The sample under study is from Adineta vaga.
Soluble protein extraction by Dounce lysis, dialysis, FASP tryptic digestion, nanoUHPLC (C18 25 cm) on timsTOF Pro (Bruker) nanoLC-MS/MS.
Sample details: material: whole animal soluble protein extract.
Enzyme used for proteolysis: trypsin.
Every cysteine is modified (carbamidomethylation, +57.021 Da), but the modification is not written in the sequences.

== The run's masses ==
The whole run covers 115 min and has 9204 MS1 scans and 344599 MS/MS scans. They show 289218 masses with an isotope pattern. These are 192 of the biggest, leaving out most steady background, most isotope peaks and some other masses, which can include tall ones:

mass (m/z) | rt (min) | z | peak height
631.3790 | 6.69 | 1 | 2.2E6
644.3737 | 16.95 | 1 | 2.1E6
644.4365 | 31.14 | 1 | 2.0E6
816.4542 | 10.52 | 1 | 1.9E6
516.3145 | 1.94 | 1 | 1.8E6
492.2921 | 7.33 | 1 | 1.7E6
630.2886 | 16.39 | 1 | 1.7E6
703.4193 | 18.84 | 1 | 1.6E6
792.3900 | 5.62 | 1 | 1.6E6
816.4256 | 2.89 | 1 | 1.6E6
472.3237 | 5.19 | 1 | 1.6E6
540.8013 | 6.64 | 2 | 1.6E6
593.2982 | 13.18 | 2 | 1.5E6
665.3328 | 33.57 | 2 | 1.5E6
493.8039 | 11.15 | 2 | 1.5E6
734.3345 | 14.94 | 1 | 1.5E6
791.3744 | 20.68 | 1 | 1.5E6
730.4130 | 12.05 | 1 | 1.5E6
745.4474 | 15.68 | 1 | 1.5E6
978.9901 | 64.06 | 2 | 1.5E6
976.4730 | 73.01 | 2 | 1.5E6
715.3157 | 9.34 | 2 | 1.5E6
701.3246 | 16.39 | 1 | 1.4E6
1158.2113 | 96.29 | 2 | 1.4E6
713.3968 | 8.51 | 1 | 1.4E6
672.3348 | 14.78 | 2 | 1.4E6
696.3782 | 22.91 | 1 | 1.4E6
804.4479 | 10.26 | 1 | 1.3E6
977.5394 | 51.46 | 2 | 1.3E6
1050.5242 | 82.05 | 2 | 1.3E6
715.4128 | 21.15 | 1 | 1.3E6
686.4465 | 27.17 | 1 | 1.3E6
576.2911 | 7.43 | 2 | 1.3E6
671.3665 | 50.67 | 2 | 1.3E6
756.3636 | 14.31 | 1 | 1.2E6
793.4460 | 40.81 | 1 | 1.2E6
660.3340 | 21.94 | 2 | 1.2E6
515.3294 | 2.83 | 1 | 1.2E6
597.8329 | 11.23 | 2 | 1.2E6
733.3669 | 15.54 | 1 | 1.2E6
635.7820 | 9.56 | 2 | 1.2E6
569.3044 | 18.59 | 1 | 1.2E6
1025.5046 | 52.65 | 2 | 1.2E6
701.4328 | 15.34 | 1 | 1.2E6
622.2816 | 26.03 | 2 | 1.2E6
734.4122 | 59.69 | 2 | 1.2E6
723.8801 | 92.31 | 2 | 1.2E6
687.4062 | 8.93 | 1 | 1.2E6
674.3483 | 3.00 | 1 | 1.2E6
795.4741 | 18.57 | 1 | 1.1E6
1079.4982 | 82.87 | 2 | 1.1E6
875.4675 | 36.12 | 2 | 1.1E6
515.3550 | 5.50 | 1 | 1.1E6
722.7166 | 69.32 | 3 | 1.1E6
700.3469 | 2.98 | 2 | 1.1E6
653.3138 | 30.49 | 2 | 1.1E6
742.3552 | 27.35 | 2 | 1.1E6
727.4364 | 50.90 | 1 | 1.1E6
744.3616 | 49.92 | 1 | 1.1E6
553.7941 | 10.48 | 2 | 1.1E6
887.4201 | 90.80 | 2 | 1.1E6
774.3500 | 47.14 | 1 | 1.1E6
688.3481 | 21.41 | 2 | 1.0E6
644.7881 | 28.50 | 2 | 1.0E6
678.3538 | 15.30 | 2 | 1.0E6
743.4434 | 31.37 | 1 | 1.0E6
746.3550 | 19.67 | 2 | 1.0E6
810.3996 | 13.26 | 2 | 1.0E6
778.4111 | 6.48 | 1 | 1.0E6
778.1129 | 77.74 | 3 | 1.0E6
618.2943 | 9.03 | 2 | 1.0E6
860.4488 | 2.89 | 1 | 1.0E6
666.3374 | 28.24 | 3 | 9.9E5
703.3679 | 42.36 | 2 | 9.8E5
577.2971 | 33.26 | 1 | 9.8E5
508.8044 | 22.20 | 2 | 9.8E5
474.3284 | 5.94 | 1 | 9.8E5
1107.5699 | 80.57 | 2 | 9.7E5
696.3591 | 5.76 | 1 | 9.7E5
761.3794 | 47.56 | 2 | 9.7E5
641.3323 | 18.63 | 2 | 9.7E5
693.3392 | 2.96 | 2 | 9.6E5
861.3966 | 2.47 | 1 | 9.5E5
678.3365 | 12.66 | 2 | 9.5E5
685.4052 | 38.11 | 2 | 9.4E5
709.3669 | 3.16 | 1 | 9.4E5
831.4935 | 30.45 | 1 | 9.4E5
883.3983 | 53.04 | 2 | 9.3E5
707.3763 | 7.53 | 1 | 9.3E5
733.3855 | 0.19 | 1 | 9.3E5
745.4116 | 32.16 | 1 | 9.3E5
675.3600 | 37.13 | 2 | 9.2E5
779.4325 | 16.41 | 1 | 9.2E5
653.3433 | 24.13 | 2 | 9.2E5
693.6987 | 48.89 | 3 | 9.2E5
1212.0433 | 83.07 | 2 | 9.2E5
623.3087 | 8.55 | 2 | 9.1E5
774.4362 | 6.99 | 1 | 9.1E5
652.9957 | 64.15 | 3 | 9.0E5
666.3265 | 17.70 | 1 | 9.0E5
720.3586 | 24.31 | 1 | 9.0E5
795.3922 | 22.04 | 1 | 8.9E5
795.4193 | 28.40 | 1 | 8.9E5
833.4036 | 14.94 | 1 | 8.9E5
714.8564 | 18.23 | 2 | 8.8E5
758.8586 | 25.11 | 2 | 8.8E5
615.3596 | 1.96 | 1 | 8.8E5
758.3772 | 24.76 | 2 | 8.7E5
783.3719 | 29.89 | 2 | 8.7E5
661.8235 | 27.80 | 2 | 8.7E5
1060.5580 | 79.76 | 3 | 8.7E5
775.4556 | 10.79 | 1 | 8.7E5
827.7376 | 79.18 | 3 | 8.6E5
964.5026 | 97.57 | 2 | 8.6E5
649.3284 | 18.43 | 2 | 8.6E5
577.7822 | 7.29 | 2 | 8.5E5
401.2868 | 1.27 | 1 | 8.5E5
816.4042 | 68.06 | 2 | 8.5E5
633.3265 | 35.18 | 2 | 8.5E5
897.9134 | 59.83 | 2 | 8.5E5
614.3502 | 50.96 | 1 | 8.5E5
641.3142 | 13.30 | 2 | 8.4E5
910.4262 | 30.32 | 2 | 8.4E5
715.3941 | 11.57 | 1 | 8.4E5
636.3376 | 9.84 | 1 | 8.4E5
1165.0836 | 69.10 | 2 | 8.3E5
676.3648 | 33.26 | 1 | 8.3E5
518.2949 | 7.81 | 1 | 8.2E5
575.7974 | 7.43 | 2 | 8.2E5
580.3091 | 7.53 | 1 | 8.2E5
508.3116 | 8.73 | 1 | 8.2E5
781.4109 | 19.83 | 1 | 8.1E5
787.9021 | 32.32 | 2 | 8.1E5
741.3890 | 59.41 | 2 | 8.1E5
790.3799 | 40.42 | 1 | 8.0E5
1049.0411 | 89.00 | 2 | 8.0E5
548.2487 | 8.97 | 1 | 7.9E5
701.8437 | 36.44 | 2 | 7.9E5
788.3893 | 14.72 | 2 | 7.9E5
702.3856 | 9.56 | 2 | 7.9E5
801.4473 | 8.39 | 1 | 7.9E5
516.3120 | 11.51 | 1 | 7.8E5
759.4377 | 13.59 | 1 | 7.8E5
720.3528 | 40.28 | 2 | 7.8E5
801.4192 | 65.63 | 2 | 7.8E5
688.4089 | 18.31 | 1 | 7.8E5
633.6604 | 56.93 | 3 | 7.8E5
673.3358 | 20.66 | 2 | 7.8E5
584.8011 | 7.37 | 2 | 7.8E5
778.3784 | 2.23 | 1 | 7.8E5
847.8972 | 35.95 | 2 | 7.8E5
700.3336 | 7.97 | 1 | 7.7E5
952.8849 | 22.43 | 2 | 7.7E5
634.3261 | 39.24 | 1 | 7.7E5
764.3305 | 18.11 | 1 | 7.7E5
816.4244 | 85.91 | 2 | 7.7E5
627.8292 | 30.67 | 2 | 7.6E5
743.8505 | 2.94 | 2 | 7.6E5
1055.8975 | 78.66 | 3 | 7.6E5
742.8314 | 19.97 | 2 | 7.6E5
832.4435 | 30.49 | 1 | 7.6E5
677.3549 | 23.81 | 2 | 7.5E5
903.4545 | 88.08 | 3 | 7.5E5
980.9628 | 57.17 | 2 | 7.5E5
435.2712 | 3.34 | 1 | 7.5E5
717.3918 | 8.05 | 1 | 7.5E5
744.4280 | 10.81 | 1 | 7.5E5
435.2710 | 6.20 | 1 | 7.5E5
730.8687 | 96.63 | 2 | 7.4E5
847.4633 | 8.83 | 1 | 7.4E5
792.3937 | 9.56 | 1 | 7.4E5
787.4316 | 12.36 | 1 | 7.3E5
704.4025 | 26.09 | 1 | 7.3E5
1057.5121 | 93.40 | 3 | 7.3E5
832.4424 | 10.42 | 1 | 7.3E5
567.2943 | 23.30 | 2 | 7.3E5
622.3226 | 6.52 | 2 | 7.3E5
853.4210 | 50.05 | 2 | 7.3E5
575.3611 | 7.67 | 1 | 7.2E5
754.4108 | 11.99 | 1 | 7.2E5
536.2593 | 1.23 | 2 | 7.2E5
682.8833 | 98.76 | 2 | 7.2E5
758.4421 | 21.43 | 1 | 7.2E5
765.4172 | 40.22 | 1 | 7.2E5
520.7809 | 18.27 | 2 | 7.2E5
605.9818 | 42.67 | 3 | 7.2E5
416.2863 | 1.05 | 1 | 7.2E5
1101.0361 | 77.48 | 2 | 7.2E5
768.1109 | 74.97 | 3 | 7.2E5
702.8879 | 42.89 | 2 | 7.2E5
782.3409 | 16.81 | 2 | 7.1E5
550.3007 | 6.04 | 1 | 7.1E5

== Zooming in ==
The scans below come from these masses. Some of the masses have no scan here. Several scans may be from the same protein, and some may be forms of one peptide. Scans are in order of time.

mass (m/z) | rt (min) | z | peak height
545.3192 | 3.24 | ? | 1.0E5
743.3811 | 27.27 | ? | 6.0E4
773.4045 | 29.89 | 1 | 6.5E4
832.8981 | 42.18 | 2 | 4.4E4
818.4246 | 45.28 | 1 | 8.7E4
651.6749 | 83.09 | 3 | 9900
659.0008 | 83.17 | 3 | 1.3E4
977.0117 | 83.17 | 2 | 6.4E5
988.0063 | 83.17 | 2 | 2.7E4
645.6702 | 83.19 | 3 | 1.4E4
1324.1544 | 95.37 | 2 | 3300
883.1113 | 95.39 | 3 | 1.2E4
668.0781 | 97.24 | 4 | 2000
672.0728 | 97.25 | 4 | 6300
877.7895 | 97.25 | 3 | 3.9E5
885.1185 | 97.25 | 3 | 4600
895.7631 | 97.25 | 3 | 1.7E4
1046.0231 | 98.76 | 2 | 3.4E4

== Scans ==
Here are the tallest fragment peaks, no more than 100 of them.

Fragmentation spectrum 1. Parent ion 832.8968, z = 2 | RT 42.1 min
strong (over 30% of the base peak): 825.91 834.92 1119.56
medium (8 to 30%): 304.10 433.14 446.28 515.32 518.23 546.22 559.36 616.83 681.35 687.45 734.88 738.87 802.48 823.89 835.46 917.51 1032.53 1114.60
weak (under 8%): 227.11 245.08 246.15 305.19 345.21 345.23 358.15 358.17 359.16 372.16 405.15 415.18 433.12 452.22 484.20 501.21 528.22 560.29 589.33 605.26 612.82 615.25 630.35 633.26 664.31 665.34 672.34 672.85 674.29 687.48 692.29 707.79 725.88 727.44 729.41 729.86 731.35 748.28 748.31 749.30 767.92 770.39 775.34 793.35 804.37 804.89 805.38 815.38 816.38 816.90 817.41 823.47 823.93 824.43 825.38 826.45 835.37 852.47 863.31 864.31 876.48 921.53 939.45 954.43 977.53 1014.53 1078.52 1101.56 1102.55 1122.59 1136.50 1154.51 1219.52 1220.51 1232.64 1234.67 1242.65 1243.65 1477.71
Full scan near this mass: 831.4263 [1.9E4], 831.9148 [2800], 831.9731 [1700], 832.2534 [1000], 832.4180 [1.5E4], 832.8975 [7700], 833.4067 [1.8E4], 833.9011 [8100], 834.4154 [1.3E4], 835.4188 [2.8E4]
Leading candidate: GMDELSDDDKLTVAR 99%
Source protein: ATP synthase subunit beta (JYZ213_LOCUS24259, A0A818NDU0, Adineta steineri)
Labelled peaks: int. DE at 245.08 | y2 at 246.15 | b3 at 304.10 | y3 at 345.23 | a4 at 405.15 | int. SDDD at 433.12 | b4 at 433.14 | y4 at 446.28 | a5 at 518.23 | b5-H2O at 528.22 | b5 at 546.22 | y5 at 559.36 | y10 2+ at 560.29 | a6 at 605.26 | b6-H2O at 615.25 | y11 2+ at 616.83 | b6 at 633.26 | y12-H2O 2+ at 672.34 | y12 2+ at 681.35 | y6 at 687.45 | y13-H2O 2+ at 729.86 | y13 2+ at 738.87 | b7 at 748.28 | y7 at 802.48 | y14 2+ at 804.37 | precursor-H2O 2+ at 823.89 | b8 at 863.31 | y8 at 917.51 | y9-H2O at 1014.53 | y9 at 1032.53 | y10-H2O at 1101.56 | y10-NH3 at 1102.55 | y10 at 1119.56 | b11 at 1219.52 | y11 at 1232.64

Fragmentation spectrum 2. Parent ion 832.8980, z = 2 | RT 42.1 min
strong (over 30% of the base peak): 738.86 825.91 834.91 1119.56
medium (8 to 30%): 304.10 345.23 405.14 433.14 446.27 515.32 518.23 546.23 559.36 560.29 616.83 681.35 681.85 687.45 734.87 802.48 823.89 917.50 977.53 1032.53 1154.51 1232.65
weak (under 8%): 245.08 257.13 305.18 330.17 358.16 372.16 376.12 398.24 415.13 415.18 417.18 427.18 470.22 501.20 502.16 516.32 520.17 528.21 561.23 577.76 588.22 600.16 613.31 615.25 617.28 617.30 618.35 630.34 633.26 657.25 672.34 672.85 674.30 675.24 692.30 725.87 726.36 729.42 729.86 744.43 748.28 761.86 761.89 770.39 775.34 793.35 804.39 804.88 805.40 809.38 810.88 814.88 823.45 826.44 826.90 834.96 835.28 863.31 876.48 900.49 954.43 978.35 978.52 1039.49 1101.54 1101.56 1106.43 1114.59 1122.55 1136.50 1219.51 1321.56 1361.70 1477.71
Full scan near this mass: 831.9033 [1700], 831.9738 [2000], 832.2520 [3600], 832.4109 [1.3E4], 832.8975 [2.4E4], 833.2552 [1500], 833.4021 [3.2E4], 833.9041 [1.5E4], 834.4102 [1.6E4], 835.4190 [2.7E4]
Same precursor as scan 1 and at about the same time. Recurring here: scan 1's y9, y10, y10 2+, y11, y11 2+, y12 2+, y13 2+ and y14 2+.
Leading candidate: GMDELSDDDKLTVAR 99%
Source protein: ATP synthase subunit beta (JYZ213_LOCUS24259, A0A818NDU0, Adineta steineri)
Labelled peaks: int. DE at 245.08 | b3 at 304.10 | int. ELS at 330.17 | y3 at 345.23 | int. DEL at 358.16 | int. MDE at 376.12 | a4 at 405.14 | b4-H2O at 415.13 | b4 at 433.14 | y4 at 446.27 | a5 at 518.23 | b5-H2O at 528.21 | b5 at 546.23 | y5 at 559.36 | y10 2+ at 560.29 | b6-H2O at 615.25 | y11 2+ at 616.83 | b6 at 633.26 | y12-H2O 2+ at 672.34 | y12-NH3 2+ at 672.85 | y12 2+ at 681.35 | y12 2+ iso1 at 681.85 | y6 at 687.45 | y13-H2O 2+ at 729.86 | y13 2+ at 738.86 | b7 at 748.28 | y7 at 802.48 | y14 2+ at 804.39 | precursor-H2O 2+ at 823.89 | b8 at 863.31 | y8-NH3 at 900.49 | y8 at 917.50 | b9 at 978.35 | y9 at 1032.53 | y10-H2O at 1101.56 | b10 at 1106.43 | y10 at 1119.56 | b11 at 1219.51 | y11 at 1232.65 | y12 at 1361.70

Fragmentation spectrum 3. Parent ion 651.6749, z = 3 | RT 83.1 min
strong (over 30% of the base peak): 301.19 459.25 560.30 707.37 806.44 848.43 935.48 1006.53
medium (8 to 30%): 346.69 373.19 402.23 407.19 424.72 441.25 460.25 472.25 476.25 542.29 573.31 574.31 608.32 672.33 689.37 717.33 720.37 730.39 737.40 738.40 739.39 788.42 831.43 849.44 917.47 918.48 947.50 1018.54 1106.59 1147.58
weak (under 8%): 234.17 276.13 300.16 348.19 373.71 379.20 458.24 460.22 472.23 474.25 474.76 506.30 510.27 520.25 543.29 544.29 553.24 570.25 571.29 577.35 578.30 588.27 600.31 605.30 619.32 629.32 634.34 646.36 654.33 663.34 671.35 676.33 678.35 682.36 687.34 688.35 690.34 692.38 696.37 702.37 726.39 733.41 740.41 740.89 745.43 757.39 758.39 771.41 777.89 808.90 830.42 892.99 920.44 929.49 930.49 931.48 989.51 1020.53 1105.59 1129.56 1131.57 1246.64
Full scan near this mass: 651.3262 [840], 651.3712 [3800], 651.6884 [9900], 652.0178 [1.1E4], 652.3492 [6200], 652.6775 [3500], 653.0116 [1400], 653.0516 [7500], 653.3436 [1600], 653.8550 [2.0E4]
Leading candidate: FLSQPFQVAEVFTGTPGK 99%
Source protein: ATP synthase subunit beta (JYZ213_LOCUS24259, A0A818NDU0, Adineta steineri)
Labelled peaks: int. FQ at 276.13 | int. VAE at 300.16 | y3 at 301.19 | b3 at 348.19 | int. QPF at 373.19 | y4 at 402.23 | int. FTGT at 407.19 | y5-H2O at 441.25 | b4-H2O at 458.24 | y5 at 459.25 | int. SQPF at 460.22 | int. PFQV at 472.25 | b4 at 476.25 | y6-H2O at 542.29 | y11-H2O 2+ at 544.29 | y6 at 560.30 | b5 at 573.31 | y12-H2O 2+ at 608.32 | int. PFQVAE at 672.33 | y7-H2O at 689.37 | y7-NH3 at 690.34 | a6 at 692.38 | b6-H2O at 702.37 | y7 at 707.37 | b6 at 720.37 | y14-H2O 2+ at 730.39 | y14 2+ at 739.39 | y8-H2O at 788.42 | y8 at 806.44 | b7-H2O at 830.42 | b7 at 848.43 | y9-H2O at 917.47 | y9-H2O iso1 at 918.48 | b8-H2O at 929.49 | b8-H2O iso1 at 930.49 | y9 at 935.48 | b8 at 947.50 | y10 at 1006.53 | b9 at 1018.54 | y11 at 1105.59 | b10-H2O at 1129.56 | b10 at 1147.58 | b11 at 1246.64

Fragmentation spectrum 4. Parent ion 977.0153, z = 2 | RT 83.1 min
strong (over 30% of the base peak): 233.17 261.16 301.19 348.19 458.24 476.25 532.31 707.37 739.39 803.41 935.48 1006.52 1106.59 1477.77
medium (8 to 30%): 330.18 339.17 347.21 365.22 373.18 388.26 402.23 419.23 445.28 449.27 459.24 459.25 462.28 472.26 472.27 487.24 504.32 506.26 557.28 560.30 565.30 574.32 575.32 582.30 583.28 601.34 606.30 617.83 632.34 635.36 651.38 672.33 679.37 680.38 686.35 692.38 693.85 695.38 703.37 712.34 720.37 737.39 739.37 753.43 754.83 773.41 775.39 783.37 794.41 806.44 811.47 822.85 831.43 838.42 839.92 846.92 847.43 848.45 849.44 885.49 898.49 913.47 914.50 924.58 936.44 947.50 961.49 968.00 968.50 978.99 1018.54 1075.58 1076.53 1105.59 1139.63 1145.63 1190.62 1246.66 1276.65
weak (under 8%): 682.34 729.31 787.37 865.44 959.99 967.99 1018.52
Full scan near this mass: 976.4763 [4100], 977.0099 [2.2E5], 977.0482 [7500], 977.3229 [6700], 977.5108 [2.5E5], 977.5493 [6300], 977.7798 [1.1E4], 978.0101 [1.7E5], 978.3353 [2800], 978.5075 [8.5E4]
Same neutral mass as scan 3, in a different charge state and at about the same time. The peaks in common include scan 3's y5, y6, y7, y8, y9, y10, y11 and y14 2+.
Leading candidate: FLSQPFQVAEVFTGTPGK 99%
Source protein: ATP synthase subunit beta (JYZ213_LOCUS24259, A0A818NDU0, Adineta steineri)
Labelled peaks: a2 at 233.17 | b2 at 261.16 | y3 at 301.19 | b3-H2O at 330.18 | b3 at 348.19 | y4 at 402.23 | b4-H2O at 458.24 | y9-H2O 2+ at 459.24 | y5 at 459.25 | int. PFQV at 472.26 | b4 at 476.25 | y6 at 560.30 | int. PFQVAE at 672.33 | y13-NH3 2+ at 682.34 | a6 at 692.38 | y7 at 707.37 | b6 at 720.37 | y14 2+ at 739.39 | y15-H2O 2+ at 794.41 | y15 2+ at 803.41 | y8 at 806.44 | y16-NH3 2+ at 838.42 | y16 2+ at 846.92 | y9 at 935.48 | b8 at 947.50 | precursor-H2O 2+ at 968.00 | precursor-NH3 2+ at 968.50 | y10 at 1006.52 | b9 at 1018.54 | y11 at 1105.59 | b11 at 1246.66 | y14 at 1477.77

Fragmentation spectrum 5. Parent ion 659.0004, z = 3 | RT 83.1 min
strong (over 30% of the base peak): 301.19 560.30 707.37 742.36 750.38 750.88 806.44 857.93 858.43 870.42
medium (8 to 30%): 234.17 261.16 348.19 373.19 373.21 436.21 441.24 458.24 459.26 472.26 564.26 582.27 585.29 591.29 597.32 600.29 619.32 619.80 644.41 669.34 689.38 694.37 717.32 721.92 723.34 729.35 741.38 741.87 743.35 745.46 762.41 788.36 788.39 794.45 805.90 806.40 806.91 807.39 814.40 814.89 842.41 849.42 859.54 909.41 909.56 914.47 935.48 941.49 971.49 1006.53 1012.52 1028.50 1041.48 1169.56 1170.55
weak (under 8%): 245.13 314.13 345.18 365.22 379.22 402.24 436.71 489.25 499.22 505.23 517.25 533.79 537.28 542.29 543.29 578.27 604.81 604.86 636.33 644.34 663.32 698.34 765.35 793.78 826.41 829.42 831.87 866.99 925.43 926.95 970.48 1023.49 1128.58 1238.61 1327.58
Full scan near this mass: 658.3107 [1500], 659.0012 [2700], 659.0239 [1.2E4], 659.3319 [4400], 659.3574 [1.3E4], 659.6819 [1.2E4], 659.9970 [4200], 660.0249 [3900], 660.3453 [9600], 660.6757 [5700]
Leading candidate: no peptide assigned

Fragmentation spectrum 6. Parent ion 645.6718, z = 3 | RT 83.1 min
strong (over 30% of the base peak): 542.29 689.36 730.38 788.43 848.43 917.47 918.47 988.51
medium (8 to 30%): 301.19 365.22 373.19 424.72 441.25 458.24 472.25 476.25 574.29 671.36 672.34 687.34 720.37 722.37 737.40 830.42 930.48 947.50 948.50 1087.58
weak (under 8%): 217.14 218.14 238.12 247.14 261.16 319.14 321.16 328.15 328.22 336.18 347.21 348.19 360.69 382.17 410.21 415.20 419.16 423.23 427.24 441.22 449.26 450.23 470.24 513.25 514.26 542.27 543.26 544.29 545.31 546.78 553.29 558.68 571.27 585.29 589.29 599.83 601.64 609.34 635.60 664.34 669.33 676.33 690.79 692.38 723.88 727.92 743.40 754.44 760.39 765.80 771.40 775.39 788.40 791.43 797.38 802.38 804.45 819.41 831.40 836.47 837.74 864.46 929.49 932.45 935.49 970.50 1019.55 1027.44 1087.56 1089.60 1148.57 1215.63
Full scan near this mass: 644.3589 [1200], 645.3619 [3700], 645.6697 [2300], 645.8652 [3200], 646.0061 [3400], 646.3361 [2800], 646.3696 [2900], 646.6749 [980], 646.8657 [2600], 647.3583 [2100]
Compared with scan 3, the neutral mass is about 18.01 Da lighter. Shared peaks include that scan's b3, b4, b6, b7, b8 and y3. Moved by the same mass: scan 3's y5 to 441.25, y6 to 542.29, y7 to 689.36, y8 to 788.43, y9 to 917.47.
Leading candidate: FLSQPFQVAEVFTGT(-h2o)PGK 85%
Source protein: ATP synthase subunit beta (JYZ213_LOCUS24259, A0A818NDU0, Adineta steineri)
Labelled peaks: int. VF at 247.14 | b2 at 261.16 | y3 at 301.19 | y7-H2O 2+ at 336.18 | b3 at 348.19 | int. QPF at 373.19 | y5-H2O at 423.23 | y5 at 441.25 | y9-H2O 2+ at 450.23 | b4-H2O at 458.24 | int. PFQV at 472.25 | b4 at 476.25 | y6 at 542.29 | y11 2+ at 544.29 | y7-H2O at 671.36 | y7-NH3 at 672.34 | y7 at 689.36 | a6 at 692.38 | b6 at 720.37 | y14 2+ at 730.38 | y8-NH3 at 771.40 | y8 at 788.43 | b7-H2O at 830.42 | b7-NH3 at 831.40 | b7 at 848.43 | y9 at 917.47 | y9 iso1 at 918.47 | b8-H2O at 929.49 | b8-NH3 at 930.48 | b8 at 947.50 | y10-H2O at 970.50 | y10 at 988.51 | y11 at 1087.58 | y12 at 1215.63

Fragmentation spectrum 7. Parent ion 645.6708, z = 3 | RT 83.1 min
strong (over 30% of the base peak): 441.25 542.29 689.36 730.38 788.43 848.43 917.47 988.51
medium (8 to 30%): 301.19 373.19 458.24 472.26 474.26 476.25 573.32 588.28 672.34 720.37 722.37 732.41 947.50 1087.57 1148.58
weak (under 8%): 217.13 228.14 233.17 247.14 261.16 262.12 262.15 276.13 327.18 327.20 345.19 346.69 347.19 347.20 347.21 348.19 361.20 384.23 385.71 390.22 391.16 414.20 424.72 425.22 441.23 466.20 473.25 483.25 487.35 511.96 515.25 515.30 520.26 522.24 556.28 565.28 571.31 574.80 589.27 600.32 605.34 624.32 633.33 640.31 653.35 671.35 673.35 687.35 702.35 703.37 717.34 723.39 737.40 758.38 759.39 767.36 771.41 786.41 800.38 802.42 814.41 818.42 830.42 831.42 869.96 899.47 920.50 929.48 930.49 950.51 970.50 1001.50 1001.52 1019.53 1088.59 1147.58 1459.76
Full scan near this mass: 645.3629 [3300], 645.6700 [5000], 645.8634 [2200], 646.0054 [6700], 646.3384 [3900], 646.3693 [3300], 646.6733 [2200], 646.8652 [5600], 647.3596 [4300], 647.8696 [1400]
Same precursor as scan 6 and at about the same time. Shared peaks include scan 6's y5, y6, y7, y8, y9, y10, y11 and y14 2+.
Leading candidate: FLSQPFQVAEVFTGT(-h2o)PGK 90%
Source protein: ATP synthase subunit beta (JYZ213_LOCUS24259, A0A818NDU0, Adineta steineri)
Labelled peaks: a2 at 233.17 | int. VF at 247.14 | b2 at 261.16 | int. FQ at 276.13 | y3 at 301.19 | y7 2+ at 345.19 | b3 at 348.19 | int. QPF at 373.19 | y4 at 384.23 | y8-H2O 2+ at 385.71 | y5 at 441.25 | b4-H2O at 458.24 | int. PFQV at 472.26 | b4 at 476.25 | y6 at 542.29 | b5-NH3 at 556.28 | y7-H2O at 671.35 | y7-NH3 at 672.34 | y13-NH3 2+ at 673.35 | y7 at 689.36 | b6-H2O at 702.35 | b6 at 720.37 | y14 2+ at 730.38 | y8-NH3 at 771.41 | y8 at 788.43 | b7-H2O at 830.42 | b7-NH3 at 831.42 | b7 at 848.43 | y9-H2O at 899.47 | y9 at 917.47 | b8-H2O at 929.48 | b8 at 947.50 | y10-H2O at 970.50 | y10 at 988.51 | b9-NH3 at 1001.50 | y11 at 1087.57 | b10 at 1147.58 | y14 at 1459.76

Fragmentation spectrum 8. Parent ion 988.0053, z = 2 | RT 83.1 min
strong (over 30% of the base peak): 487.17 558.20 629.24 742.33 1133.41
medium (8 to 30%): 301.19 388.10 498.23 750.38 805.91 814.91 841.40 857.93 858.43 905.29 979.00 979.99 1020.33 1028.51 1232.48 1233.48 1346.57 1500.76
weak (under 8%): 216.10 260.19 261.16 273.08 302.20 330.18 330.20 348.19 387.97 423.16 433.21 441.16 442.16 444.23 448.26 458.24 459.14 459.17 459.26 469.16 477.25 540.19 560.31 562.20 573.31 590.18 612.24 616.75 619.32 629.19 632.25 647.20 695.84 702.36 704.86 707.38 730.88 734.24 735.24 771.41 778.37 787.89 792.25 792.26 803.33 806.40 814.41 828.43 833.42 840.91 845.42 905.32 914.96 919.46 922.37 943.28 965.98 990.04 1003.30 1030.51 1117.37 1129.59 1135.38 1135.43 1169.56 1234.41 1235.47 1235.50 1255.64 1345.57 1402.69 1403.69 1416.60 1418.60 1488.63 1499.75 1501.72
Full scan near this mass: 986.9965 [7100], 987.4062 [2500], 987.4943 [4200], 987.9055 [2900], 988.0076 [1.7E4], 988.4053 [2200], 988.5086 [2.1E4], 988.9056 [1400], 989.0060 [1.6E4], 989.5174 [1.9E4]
Against scan 4, this peptide measures about 21.98 Da heavier. Shared peaks include that scan's b2, b3, y3, y5, y6 and y7. Shifted by that mass, divided by the ion's charge: scan 4's y10 to 1028.51, y14 to 1499.75, y14 2+ to 750.38, y15 2+ to 814.41, y16 2+ to 857.93.
Leading candidate: FLSQPFQVAEVFTGTPGK with a sodium ion in place of a proton (+21.982 Da); the site is not settled 90%
Source protein: ATP synthase subunit beta (JYZ213_LOCUS24259, A0A818NDU0, Adineta steineri)
Labelled peaks: b2 at 261.16 | y3 at 301.19 | b3-H2O at 330.18 | b3 at 348.19 | b4-H2O at 458.24 | y5 at 459.26 | y6 at 560.31 | b5 at 573.31 | y12-H2O 2+ at 619.32 | b6-H2O at 702.36 | y7 at 707.38 | y14 2+ at 750.38 | y15-NH3 2+ at 805.91 | y15 2+ at 814.41 | y16 2+ at 857.93 | y16 2+ iso1 at 858.43 | precursor-H2O 2+ at 979.00 | y10 at 1028.51 | b10 at 1169.56 | y12 at 1255.64 | y13 at 1402.69 | y13 iso1 at 1403.69 | y14 at 1499.75 | y14 iso1 at 1500.76

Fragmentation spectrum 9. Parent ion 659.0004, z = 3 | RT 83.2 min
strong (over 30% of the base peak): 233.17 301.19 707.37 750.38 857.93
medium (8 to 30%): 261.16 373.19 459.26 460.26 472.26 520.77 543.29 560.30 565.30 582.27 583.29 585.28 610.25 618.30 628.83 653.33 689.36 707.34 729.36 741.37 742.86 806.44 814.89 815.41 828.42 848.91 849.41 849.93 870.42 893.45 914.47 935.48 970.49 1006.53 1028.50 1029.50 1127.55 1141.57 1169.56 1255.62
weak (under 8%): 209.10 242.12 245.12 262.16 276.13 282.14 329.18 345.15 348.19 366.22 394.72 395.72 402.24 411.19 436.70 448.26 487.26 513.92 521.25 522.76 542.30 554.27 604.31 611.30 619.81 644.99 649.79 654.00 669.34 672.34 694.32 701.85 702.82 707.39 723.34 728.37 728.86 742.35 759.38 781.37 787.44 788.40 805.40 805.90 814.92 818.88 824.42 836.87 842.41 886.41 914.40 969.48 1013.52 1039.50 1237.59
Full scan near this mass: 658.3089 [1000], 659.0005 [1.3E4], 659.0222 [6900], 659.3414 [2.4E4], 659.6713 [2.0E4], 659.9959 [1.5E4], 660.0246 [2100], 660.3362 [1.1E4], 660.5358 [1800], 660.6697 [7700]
The same neutral mass and time as scan 8, whose y3, y5, y6, y7, y10, y12, y14 2+ and y16 2+ recur. So this is probably the same peptide, although on its own this scan gives no match.
Leading candidate: unknown

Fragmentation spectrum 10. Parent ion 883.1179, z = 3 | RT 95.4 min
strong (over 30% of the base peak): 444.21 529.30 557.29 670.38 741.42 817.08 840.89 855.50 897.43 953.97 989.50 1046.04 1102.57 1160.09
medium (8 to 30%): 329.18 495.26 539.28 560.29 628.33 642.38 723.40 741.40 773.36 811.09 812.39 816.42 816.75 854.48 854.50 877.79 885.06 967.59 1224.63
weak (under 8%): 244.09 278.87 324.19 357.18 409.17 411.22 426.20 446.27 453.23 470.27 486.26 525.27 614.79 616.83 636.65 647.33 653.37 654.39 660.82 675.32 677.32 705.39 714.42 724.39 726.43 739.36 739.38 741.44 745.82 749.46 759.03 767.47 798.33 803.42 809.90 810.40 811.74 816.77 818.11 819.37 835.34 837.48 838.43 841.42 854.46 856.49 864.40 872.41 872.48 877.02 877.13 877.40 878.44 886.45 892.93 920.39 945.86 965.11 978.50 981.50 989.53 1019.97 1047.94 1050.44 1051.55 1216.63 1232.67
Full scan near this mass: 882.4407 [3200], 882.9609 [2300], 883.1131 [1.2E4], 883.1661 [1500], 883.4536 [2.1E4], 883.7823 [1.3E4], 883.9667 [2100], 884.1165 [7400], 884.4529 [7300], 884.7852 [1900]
Against scan 2, this peptide measures about 982.55 Da heavier. Recurring here: scan 2's y4, y10 2+ and y11 2+.
Leading candidate: SLQDIIAILGM(ox)DELSDDDKLTVAR 90%
Source protein: ATP synthase subunit beta (JYZ213_LOCUS24259, A0A818NDU0, Adineta steineri)
Labelled peaks: int. QD at 244.09 | b3 at 329.18 | int. LQD at 357.18 | b4-H2O at 426.20 | b4 at 444.21 | y4 at 446.27 | a5 at 529.30 | b5-H2O at 539.28 | b5 at 557.29 | y10 2+ at 560.29 | y11 2+ at 616.83 | b6 at 670.38 | b7-H2O at 723.40 | b7-NH3 at 724.39 | b7 at 741.42 | y14 2+ at 812.39 | y22 3+ at 816.42 | y22 3+ iso1 at 816.75 | b8-NH3 at 837.48 | y15 2+ at 840.89 | b8 at 854.50 | precursor-H2O 3+ at 877.13 | y16 2+ at 897.43 | y17 2+ at 953.97 | b9 at 967.59 | y18 2+ at 989.50 | y19 2+ at 1046.04 | y20 2+ at 1102.57 | y21 2+ at 1160.09

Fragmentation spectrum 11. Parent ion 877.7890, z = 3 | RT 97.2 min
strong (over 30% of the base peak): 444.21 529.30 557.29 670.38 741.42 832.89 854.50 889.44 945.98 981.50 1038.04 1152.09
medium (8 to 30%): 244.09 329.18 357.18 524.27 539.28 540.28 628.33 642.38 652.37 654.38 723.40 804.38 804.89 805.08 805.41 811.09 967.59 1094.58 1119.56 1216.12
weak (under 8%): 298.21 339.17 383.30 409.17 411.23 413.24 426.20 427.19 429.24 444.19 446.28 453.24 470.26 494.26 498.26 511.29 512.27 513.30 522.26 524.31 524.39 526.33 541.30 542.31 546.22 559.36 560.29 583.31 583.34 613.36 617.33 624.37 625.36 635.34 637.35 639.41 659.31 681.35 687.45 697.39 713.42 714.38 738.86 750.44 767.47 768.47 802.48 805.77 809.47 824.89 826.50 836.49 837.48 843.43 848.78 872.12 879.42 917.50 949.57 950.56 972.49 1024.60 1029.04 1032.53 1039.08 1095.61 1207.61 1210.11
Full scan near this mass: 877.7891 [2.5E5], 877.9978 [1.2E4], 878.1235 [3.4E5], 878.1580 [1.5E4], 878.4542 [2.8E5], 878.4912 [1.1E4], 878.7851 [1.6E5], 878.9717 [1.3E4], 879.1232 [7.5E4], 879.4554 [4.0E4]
Against scan 10, the neutral mass is about 15.99 Da lighter. Shared peaks include that scan's b4, b5, b6, b7, b8, b9, y4 and y10 2+. Moved by the same mass, divided by the ion's charge: scan 10's y14 2+ to 804.38, y15 2+ to 832.89, y16 2+ to 889.44, y17 2+ to 945.98, y18 2+ to 981.50.
Leading candidate: SLQDIIAILGMDELSDDDKLTVAR 99%
Source protein: ATP synthase subunit beta (JYZ213_LOCUS24259, A0A818NDU0, Adineta steineri)
Labelled peaks: int. QD at 244.09 | int. IIA at 298.21 | b3 at 329.18 | int. LQD at 357.18 | int. DIIA at 413.24 | b4-H2O at 426.20 | b4-NH3 at 427.19 | b4 at 444.21 | y4 at 446.28 | int. LQDI at 470.26 | a5 at 529.30 | b5-H2O at 539.28 | b5 at 557.29 | y5 at 559.36 | y10 2+ at 560.29 | a6 at 642.38 | b6-H2O at 652.37 | b6 at 670.38 | y12 2+ at 681.35 | y6 at 687.45 | a7 at 713.42 | b7-H2O at 723.40 | y13 2+ at 738.86 | b7 at 741.42 | y7 at 802.48 | y14 2+ at 804.38 | y14 2+ iso1 at 804.89 | y22 3+ at 811.09 | a8 at 826.50 | y15 2+ at 832.89 | b8-H2O at 836.49 | y23 3+ at 848.78 | b8 at 854.50 | precursor-NH3 3+ at 872.12 | y16 2+ at 889.44 | y8 at 917.50 | y17 2+ at 945.98 | b9-H2O at 949.57 | b9-NH3 at 950.56 | b9 at 967.59 | y18-H2O 2+ at 972.49 | y18 2+ at 981.50 | b10 at 1024.60 | y9 at 1032.53 | y19 2+ at 1038.04 | y20 2+ at 1094.58 | y10 at 1119.56 | y21 2+ at 1152.09 | y22-NH3 2+ at 1207.61 | y22 2+ at 1216.12

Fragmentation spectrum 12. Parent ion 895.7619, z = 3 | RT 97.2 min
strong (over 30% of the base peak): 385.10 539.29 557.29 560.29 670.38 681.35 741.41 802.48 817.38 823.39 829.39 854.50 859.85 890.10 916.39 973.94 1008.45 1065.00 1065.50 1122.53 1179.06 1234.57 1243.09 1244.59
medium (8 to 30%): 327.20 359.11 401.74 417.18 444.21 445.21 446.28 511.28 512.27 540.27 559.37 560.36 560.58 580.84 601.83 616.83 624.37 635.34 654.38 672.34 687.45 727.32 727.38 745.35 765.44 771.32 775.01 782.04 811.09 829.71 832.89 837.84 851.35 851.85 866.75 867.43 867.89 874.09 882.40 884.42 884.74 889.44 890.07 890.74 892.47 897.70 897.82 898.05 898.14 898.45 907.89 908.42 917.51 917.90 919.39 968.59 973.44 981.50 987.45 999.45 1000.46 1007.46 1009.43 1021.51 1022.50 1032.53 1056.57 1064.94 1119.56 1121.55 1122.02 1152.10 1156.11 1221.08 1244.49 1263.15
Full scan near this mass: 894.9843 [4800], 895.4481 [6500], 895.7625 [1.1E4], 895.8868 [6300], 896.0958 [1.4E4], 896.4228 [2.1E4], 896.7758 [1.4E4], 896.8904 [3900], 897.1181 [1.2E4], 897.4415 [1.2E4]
Relative to scan 10, the neutral mass is about 37.93 Da heavier. Recurring here: scan 10's b4, b5, b6, b7, b8, y4, y10 2+ and y11 2+. Shifted by that mass, divided by the ion's charge: that scan's y15 2+ to 859.85, y16 2+ to 916.39, y18 2+ to 1008.45, y19 2+ to 1065.00, y20 2+ to 1121.55.
Leading candidate: SLQDIIAILGM(ox)DELSDDDKLTVAR + a calcium ion in place of two protons (+37.947 Da) (site open) 90%
Source protein: ATP synthase subunit beta (JYZ213_LOCUS24259, A0A818NDU0, Adineta steineri)
Labelled peaks: y7 2+ at 401.74 | b4 at 444.21 | y4 at 446.28 | b5-H2O at 539.29 | b5-NH3 at 540.27 | b5 at 557.29 | y10 2+ at 560.29 | y11 2+ at 616.83 | b6 at 670.38 | y12-H2O 2+ at 672.34 | y12 2+ at 681.35 | y6 at 687.45 | b7 at 741.41 | y7 at 802.48 | y15-NH3 2+ at 851.35 | y15-NH3 2+ iso1 at 851.85 | b8 at 854.50 | y15 2+ at 859.85 | precursor-NH3 3+ at 890.10 | y16-NH3 2+ at 907.89 | y16 2+ at 916.39 | y8 at 917.51 | y18-H2O 2+ at 999.45 | y18 2+ at 1008.45 | y9 at 1032.53 | y19 2+ at 1065.00 | y19 2+ iso1 at 1065.50 | y10 at 1119.56 | y20 2+ at 1121.55 | y21 2+ at 1179.06 | y22-NH3 2+ at 1234.57 | y22 2+ at 1243.09

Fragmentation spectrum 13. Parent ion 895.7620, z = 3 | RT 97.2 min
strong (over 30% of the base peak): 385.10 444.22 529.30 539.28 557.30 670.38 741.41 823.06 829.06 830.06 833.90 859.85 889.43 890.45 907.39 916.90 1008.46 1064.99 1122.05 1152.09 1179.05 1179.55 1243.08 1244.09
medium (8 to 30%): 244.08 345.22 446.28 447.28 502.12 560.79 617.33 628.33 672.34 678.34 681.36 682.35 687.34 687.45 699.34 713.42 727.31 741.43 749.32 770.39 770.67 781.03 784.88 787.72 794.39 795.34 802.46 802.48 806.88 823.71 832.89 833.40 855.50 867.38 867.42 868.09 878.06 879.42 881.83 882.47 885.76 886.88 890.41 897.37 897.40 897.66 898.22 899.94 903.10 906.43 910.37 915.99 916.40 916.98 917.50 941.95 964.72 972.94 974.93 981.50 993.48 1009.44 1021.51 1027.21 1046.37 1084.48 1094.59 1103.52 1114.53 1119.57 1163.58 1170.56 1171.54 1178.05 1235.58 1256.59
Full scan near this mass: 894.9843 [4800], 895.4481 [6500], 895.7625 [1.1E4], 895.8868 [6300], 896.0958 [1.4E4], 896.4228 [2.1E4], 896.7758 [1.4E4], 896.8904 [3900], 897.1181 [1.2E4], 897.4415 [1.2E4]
Same precursor as scan 12 and at about the same time. Shared peaks include scan 12's y10, y12 2+, y15 2+, y16 2+, y18 2+, y19 2+, y21 2+ and y22 2+.
Leading candidate: SLQDIIAILGM(ox)DELSDDDKLTVAR + a calcium ion in place of two protons (+37.947 Da) (site open) 90%
Source protein: ATP synthase subunit beta (JYZ213_LOCUS24259, A0A818NDU0, Adineta steineri)
Labelled peaks: y3 at 345.22 | b4 at 444.22 | y4 at 446.28 | a5 at 529.30 | b5-H2O at 539.28 | b5 at 557.30 | b6 at 670.38 | y12-H2O 2+ at 672.34 | y12 2+ at 681.36 | y6 at 687.45 | a7 at 713.42 | b7 at 741.41 | y13-NH3 2+ at 749.32 | y7 at 802.48 | y22 3+ at 829.06 | y15 2+ at 859.85 | y16-H2O 2+ at 907.39 | y16 2+ at 916.40 | y8 at 917.50 | y17 2+ at 972.94 | y18 2+ at 1008.46 | y19 2+ at 1064.99 | y10 at 1119.57 | y21-NH3 2+ at 1170.56 | y21 2+ at 1179.05 | y21 2+ iso1 at 1179.55 | y22 2+ at 1243.08

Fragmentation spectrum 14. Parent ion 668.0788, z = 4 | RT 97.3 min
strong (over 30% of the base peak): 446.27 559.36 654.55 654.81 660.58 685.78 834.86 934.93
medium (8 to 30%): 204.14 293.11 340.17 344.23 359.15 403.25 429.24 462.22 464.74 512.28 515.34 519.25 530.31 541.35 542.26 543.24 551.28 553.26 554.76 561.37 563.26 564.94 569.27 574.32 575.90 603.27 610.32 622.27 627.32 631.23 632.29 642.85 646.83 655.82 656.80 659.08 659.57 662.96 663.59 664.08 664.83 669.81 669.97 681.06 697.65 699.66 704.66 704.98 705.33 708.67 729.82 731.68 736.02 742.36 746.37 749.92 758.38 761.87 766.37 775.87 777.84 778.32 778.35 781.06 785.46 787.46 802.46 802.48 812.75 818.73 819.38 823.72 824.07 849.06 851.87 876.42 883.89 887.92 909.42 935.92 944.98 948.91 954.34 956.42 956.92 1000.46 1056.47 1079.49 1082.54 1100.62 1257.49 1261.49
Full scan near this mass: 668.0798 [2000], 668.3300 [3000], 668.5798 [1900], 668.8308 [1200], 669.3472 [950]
Leading candidate: SLQDIIAILGMDELSDDDKLTVAR, carrying a calcium ion in place of two protons (+37.947 Da) at an undetermined site 40%
Source protein: ATP synthase subunit beta (JYZ213_LOCUS24259, A0A818NDU0, Adineta steineri), if the peptide is right
Labelled peaks: y6 2+ at 344.23 | y4-NH3 at 429.24 | y4 at 446.27 | y5-H2O at 541.35 | y10-H2O 2+ at 551.28 | y5 at 559.36 | precursor-H2O 4+ at 663.59 | y21 3+ at 781.06 | y7-NH3 at 785.46 | y7 at 802.48 | y22 3+ at 823.72 | y15 2+ at 851.87 | y18 2+ at 1000.46

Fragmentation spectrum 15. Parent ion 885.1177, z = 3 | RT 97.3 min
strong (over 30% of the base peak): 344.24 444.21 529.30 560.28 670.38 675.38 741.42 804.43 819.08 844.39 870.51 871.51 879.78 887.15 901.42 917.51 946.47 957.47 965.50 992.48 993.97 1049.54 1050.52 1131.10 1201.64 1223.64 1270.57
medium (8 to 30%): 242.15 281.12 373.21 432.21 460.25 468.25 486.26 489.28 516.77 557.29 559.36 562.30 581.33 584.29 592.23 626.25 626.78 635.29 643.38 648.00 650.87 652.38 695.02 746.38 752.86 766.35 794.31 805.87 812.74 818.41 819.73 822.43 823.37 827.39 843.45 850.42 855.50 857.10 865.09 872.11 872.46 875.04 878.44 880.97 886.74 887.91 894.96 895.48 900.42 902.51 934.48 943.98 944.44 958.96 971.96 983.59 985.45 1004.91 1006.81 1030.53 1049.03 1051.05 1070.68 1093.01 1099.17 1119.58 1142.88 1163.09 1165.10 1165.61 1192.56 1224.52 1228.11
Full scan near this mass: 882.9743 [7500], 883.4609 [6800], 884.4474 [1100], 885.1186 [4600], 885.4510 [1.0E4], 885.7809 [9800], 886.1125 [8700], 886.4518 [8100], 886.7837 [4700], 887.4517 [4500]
Leading candidate: SLQDIIAILGMDELSDDDKLTVAR + a sodium ion in place of a proton (+21.982 Da) (site open) 40%
Source protein: ATP synthase subunit beta (JYZ213_LOCUS24259, A0A818NDU0, Adineta steineri), if the peptide is right
Labelled peaks: b4 at 444.21 | y9 2+ at 516.77 | a5 at 529.30 | b5 at 557.29 | y5 at 559.36 | y10 2+ at 560.28 | b6-H2O at 652.38 | b6 at 670.38 | b7 at 741.42 | y22 3+ at 818.41 | y16 2+ at 900.42 | y8 at 917.51 | y18 2+ at 992.48 | y19 2+ at 1049.03 | y19 2+ iso1 at 1049.54 | y10 at 1119.58 | y21 2+ at 1163.09

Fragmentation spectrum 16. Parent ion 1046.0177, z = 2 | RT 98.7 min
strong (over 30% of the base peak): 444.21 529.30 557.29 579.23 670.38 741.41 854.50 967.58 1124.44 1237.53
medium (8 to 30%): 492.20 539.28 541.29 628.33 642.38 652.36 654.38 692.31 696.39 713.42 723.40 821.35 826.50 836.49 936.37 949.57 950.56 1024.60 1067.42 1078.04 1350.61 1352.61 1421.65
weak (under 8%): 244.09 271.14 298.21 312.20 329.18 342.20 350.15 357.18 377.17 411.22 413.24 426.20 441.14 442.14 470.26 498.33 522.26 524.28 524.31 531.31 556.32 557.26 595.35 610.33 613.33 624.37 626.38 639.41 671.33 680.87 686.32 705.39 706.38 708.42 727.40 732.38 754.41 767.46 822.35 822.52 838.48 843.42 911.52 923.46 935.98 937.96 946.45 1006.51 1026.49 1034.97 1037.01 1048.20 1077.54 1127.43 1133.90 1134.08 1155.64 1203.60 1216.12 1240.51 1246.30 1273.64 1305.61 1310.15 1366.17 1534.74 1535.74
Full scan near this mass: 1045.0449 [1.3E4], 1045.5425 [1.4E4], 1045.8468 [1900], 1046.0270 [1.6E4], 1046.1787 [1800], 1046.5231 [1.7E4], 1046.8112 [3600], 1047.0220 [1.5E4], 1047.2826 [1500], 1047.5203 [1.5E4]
Relative to scan 11, this peptide measures about 540.32 Da lighter. Recurring here: scan 11's b3, b4, b5, b6, b7, b8, b9 and b10. Shifted by that mass: that scan's y9 to 492.20 (y4 here), y10 to 579.23 (y5 here).
Leading candidate: SLQDIIAILGMDELSDDDK 99%
Source protein: ATP synthase subunit beta (JYZ213_LOCUS24259, A0A818NDU0, Adineta steineri)
Labelled peaks: int. QD at 244.09 | int. IIA at 298.21 | b3 at 329.18 | int. DII at 342.20 | int. LQD at 357.18 | y3 at 377.17 | int. DIIA at 413.24 | b4-H2O at 426.20 | b4 at 444.21 | int. LQDI at 470.26 | y4 at 492.20 | a5 at 529.30 | b5-H2O at 539.28 | b5 at 557.29 | y5 at 579.23 | a6 at 642.38 | b6-H2O at 652.36 | b6 at 670.38 | y6 at 692.31 | a7 at 713.42 | b7-H2O at 723.40 | b7 at 741.41 | y7 at 821.35 | a8 at 826.50 | b8-H2O at 836.49 | b8 at 854.50 | b9-H2O at 949.57 | b9-NH3 at 950.56 | b9 at 967.58 | b10 at 1024.60 | precursor-H2O 2+ at 1037.01 | y9 at 1067.42 | y10 at 1124.44 | b11 at 1155.64 | y11 at 1237.53 | y12 at 1350.61 | y13 at 1421.65 | y14 at 1534.74 | y14 iso1 at 1535.74

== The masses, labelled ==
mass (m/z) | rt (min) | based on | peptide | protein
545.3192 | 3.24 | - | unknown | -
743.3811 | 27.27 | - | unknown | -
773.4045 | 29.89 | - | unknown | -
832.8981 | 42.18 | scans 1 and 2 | GMDELSDDDKLTVAR | ATP synthase subunit beta (A0A818NDU0)
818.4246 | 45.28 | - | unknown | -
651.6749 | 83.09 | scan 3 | FLSQPFQVAEVFTGTPGK | ATP synthase subunit beta (A0A818NDU0)
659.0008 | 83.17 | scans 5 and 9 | unknown | -
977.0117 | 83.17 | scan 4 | FLSQPFQVAEVFTGTPGK | ATP synthase subunit beta (A0A818NDU0)
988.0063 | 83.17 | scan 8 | FLSQPFQVAEVFTGTPGK and a sodium ion in place of a proton (+21.982 Da), position not fixed by the fragments | ATP synthase subunit beta (A0A818NDU0)
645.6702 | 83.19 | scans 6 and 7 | FLSQPFQVAEVFTGT(-h2o)PGK | ATP synthase subunit beta (A0A818NDU0)
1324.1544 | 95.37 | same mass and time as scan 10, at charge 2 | SLQDIIAILGM(ox)DELSDDDKLTVAR | ATP synthase subunit beta (A0A818NDU0)
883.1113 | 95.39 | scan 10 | SLQDIIAILGM(ox)DELSDDDKLTVAR | ATP synthase subunit beta (A0A818NDU0)
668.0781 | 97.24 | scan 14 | SLQDIIAILGMDELSDDDKLTVAR and a calcium ion in place of two protons (+37.947 Da), position not fixed by the fragments (only a guess) | ATP synthase subunit beta (A0A818NDU0), if the peptide is right
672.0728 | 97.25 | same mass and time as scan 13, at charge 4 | SLQDIIAILGM(ox)DELSDDDKLTVAR + a calcium ion in place of two protons (+37.947 Da) (site open) | ATP synthase subunit beta (A0A818NDU0)
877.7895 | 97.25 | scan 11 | SLQDIIAILGMDELSDDDKLTVAR | ATP synthase subunit beta (A0A818NDU0)
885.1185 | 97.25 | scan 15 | SLQDIIAILGMDELSDDDKLTVAR and a sodium ion in place of a proton (+21.982 Da), position not fixed by the fragments (only a guess) | ATP synthase subunit beta (A0A818NDU0), if the peptide is right
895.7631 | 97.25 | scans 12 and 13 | SLQDIIAILGM(ox)DELSDDDKLTVAR with a calcium ion in place of two protons (+37.947 Da); the site is not settled | ATP synthase subunit beta (A0A818NDU0)
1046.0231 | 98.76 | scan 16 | SLQDIIAILGMDELSDDDK | ATP synthase subunit beta (A0A818NDU0)

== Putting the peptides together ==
- Scans 1, 2, 3, 4, 6, 7, 8, 10, 11, 12, 13 and 16: 4 peptides of ATP synthase subunit beta (JYZ213_LOCUS24259, A0A818NDU0, Adineta steineri). These scans cover residues 472-495 and 502-519 of its 566 residues. Scans 14 and 15 may belong here too.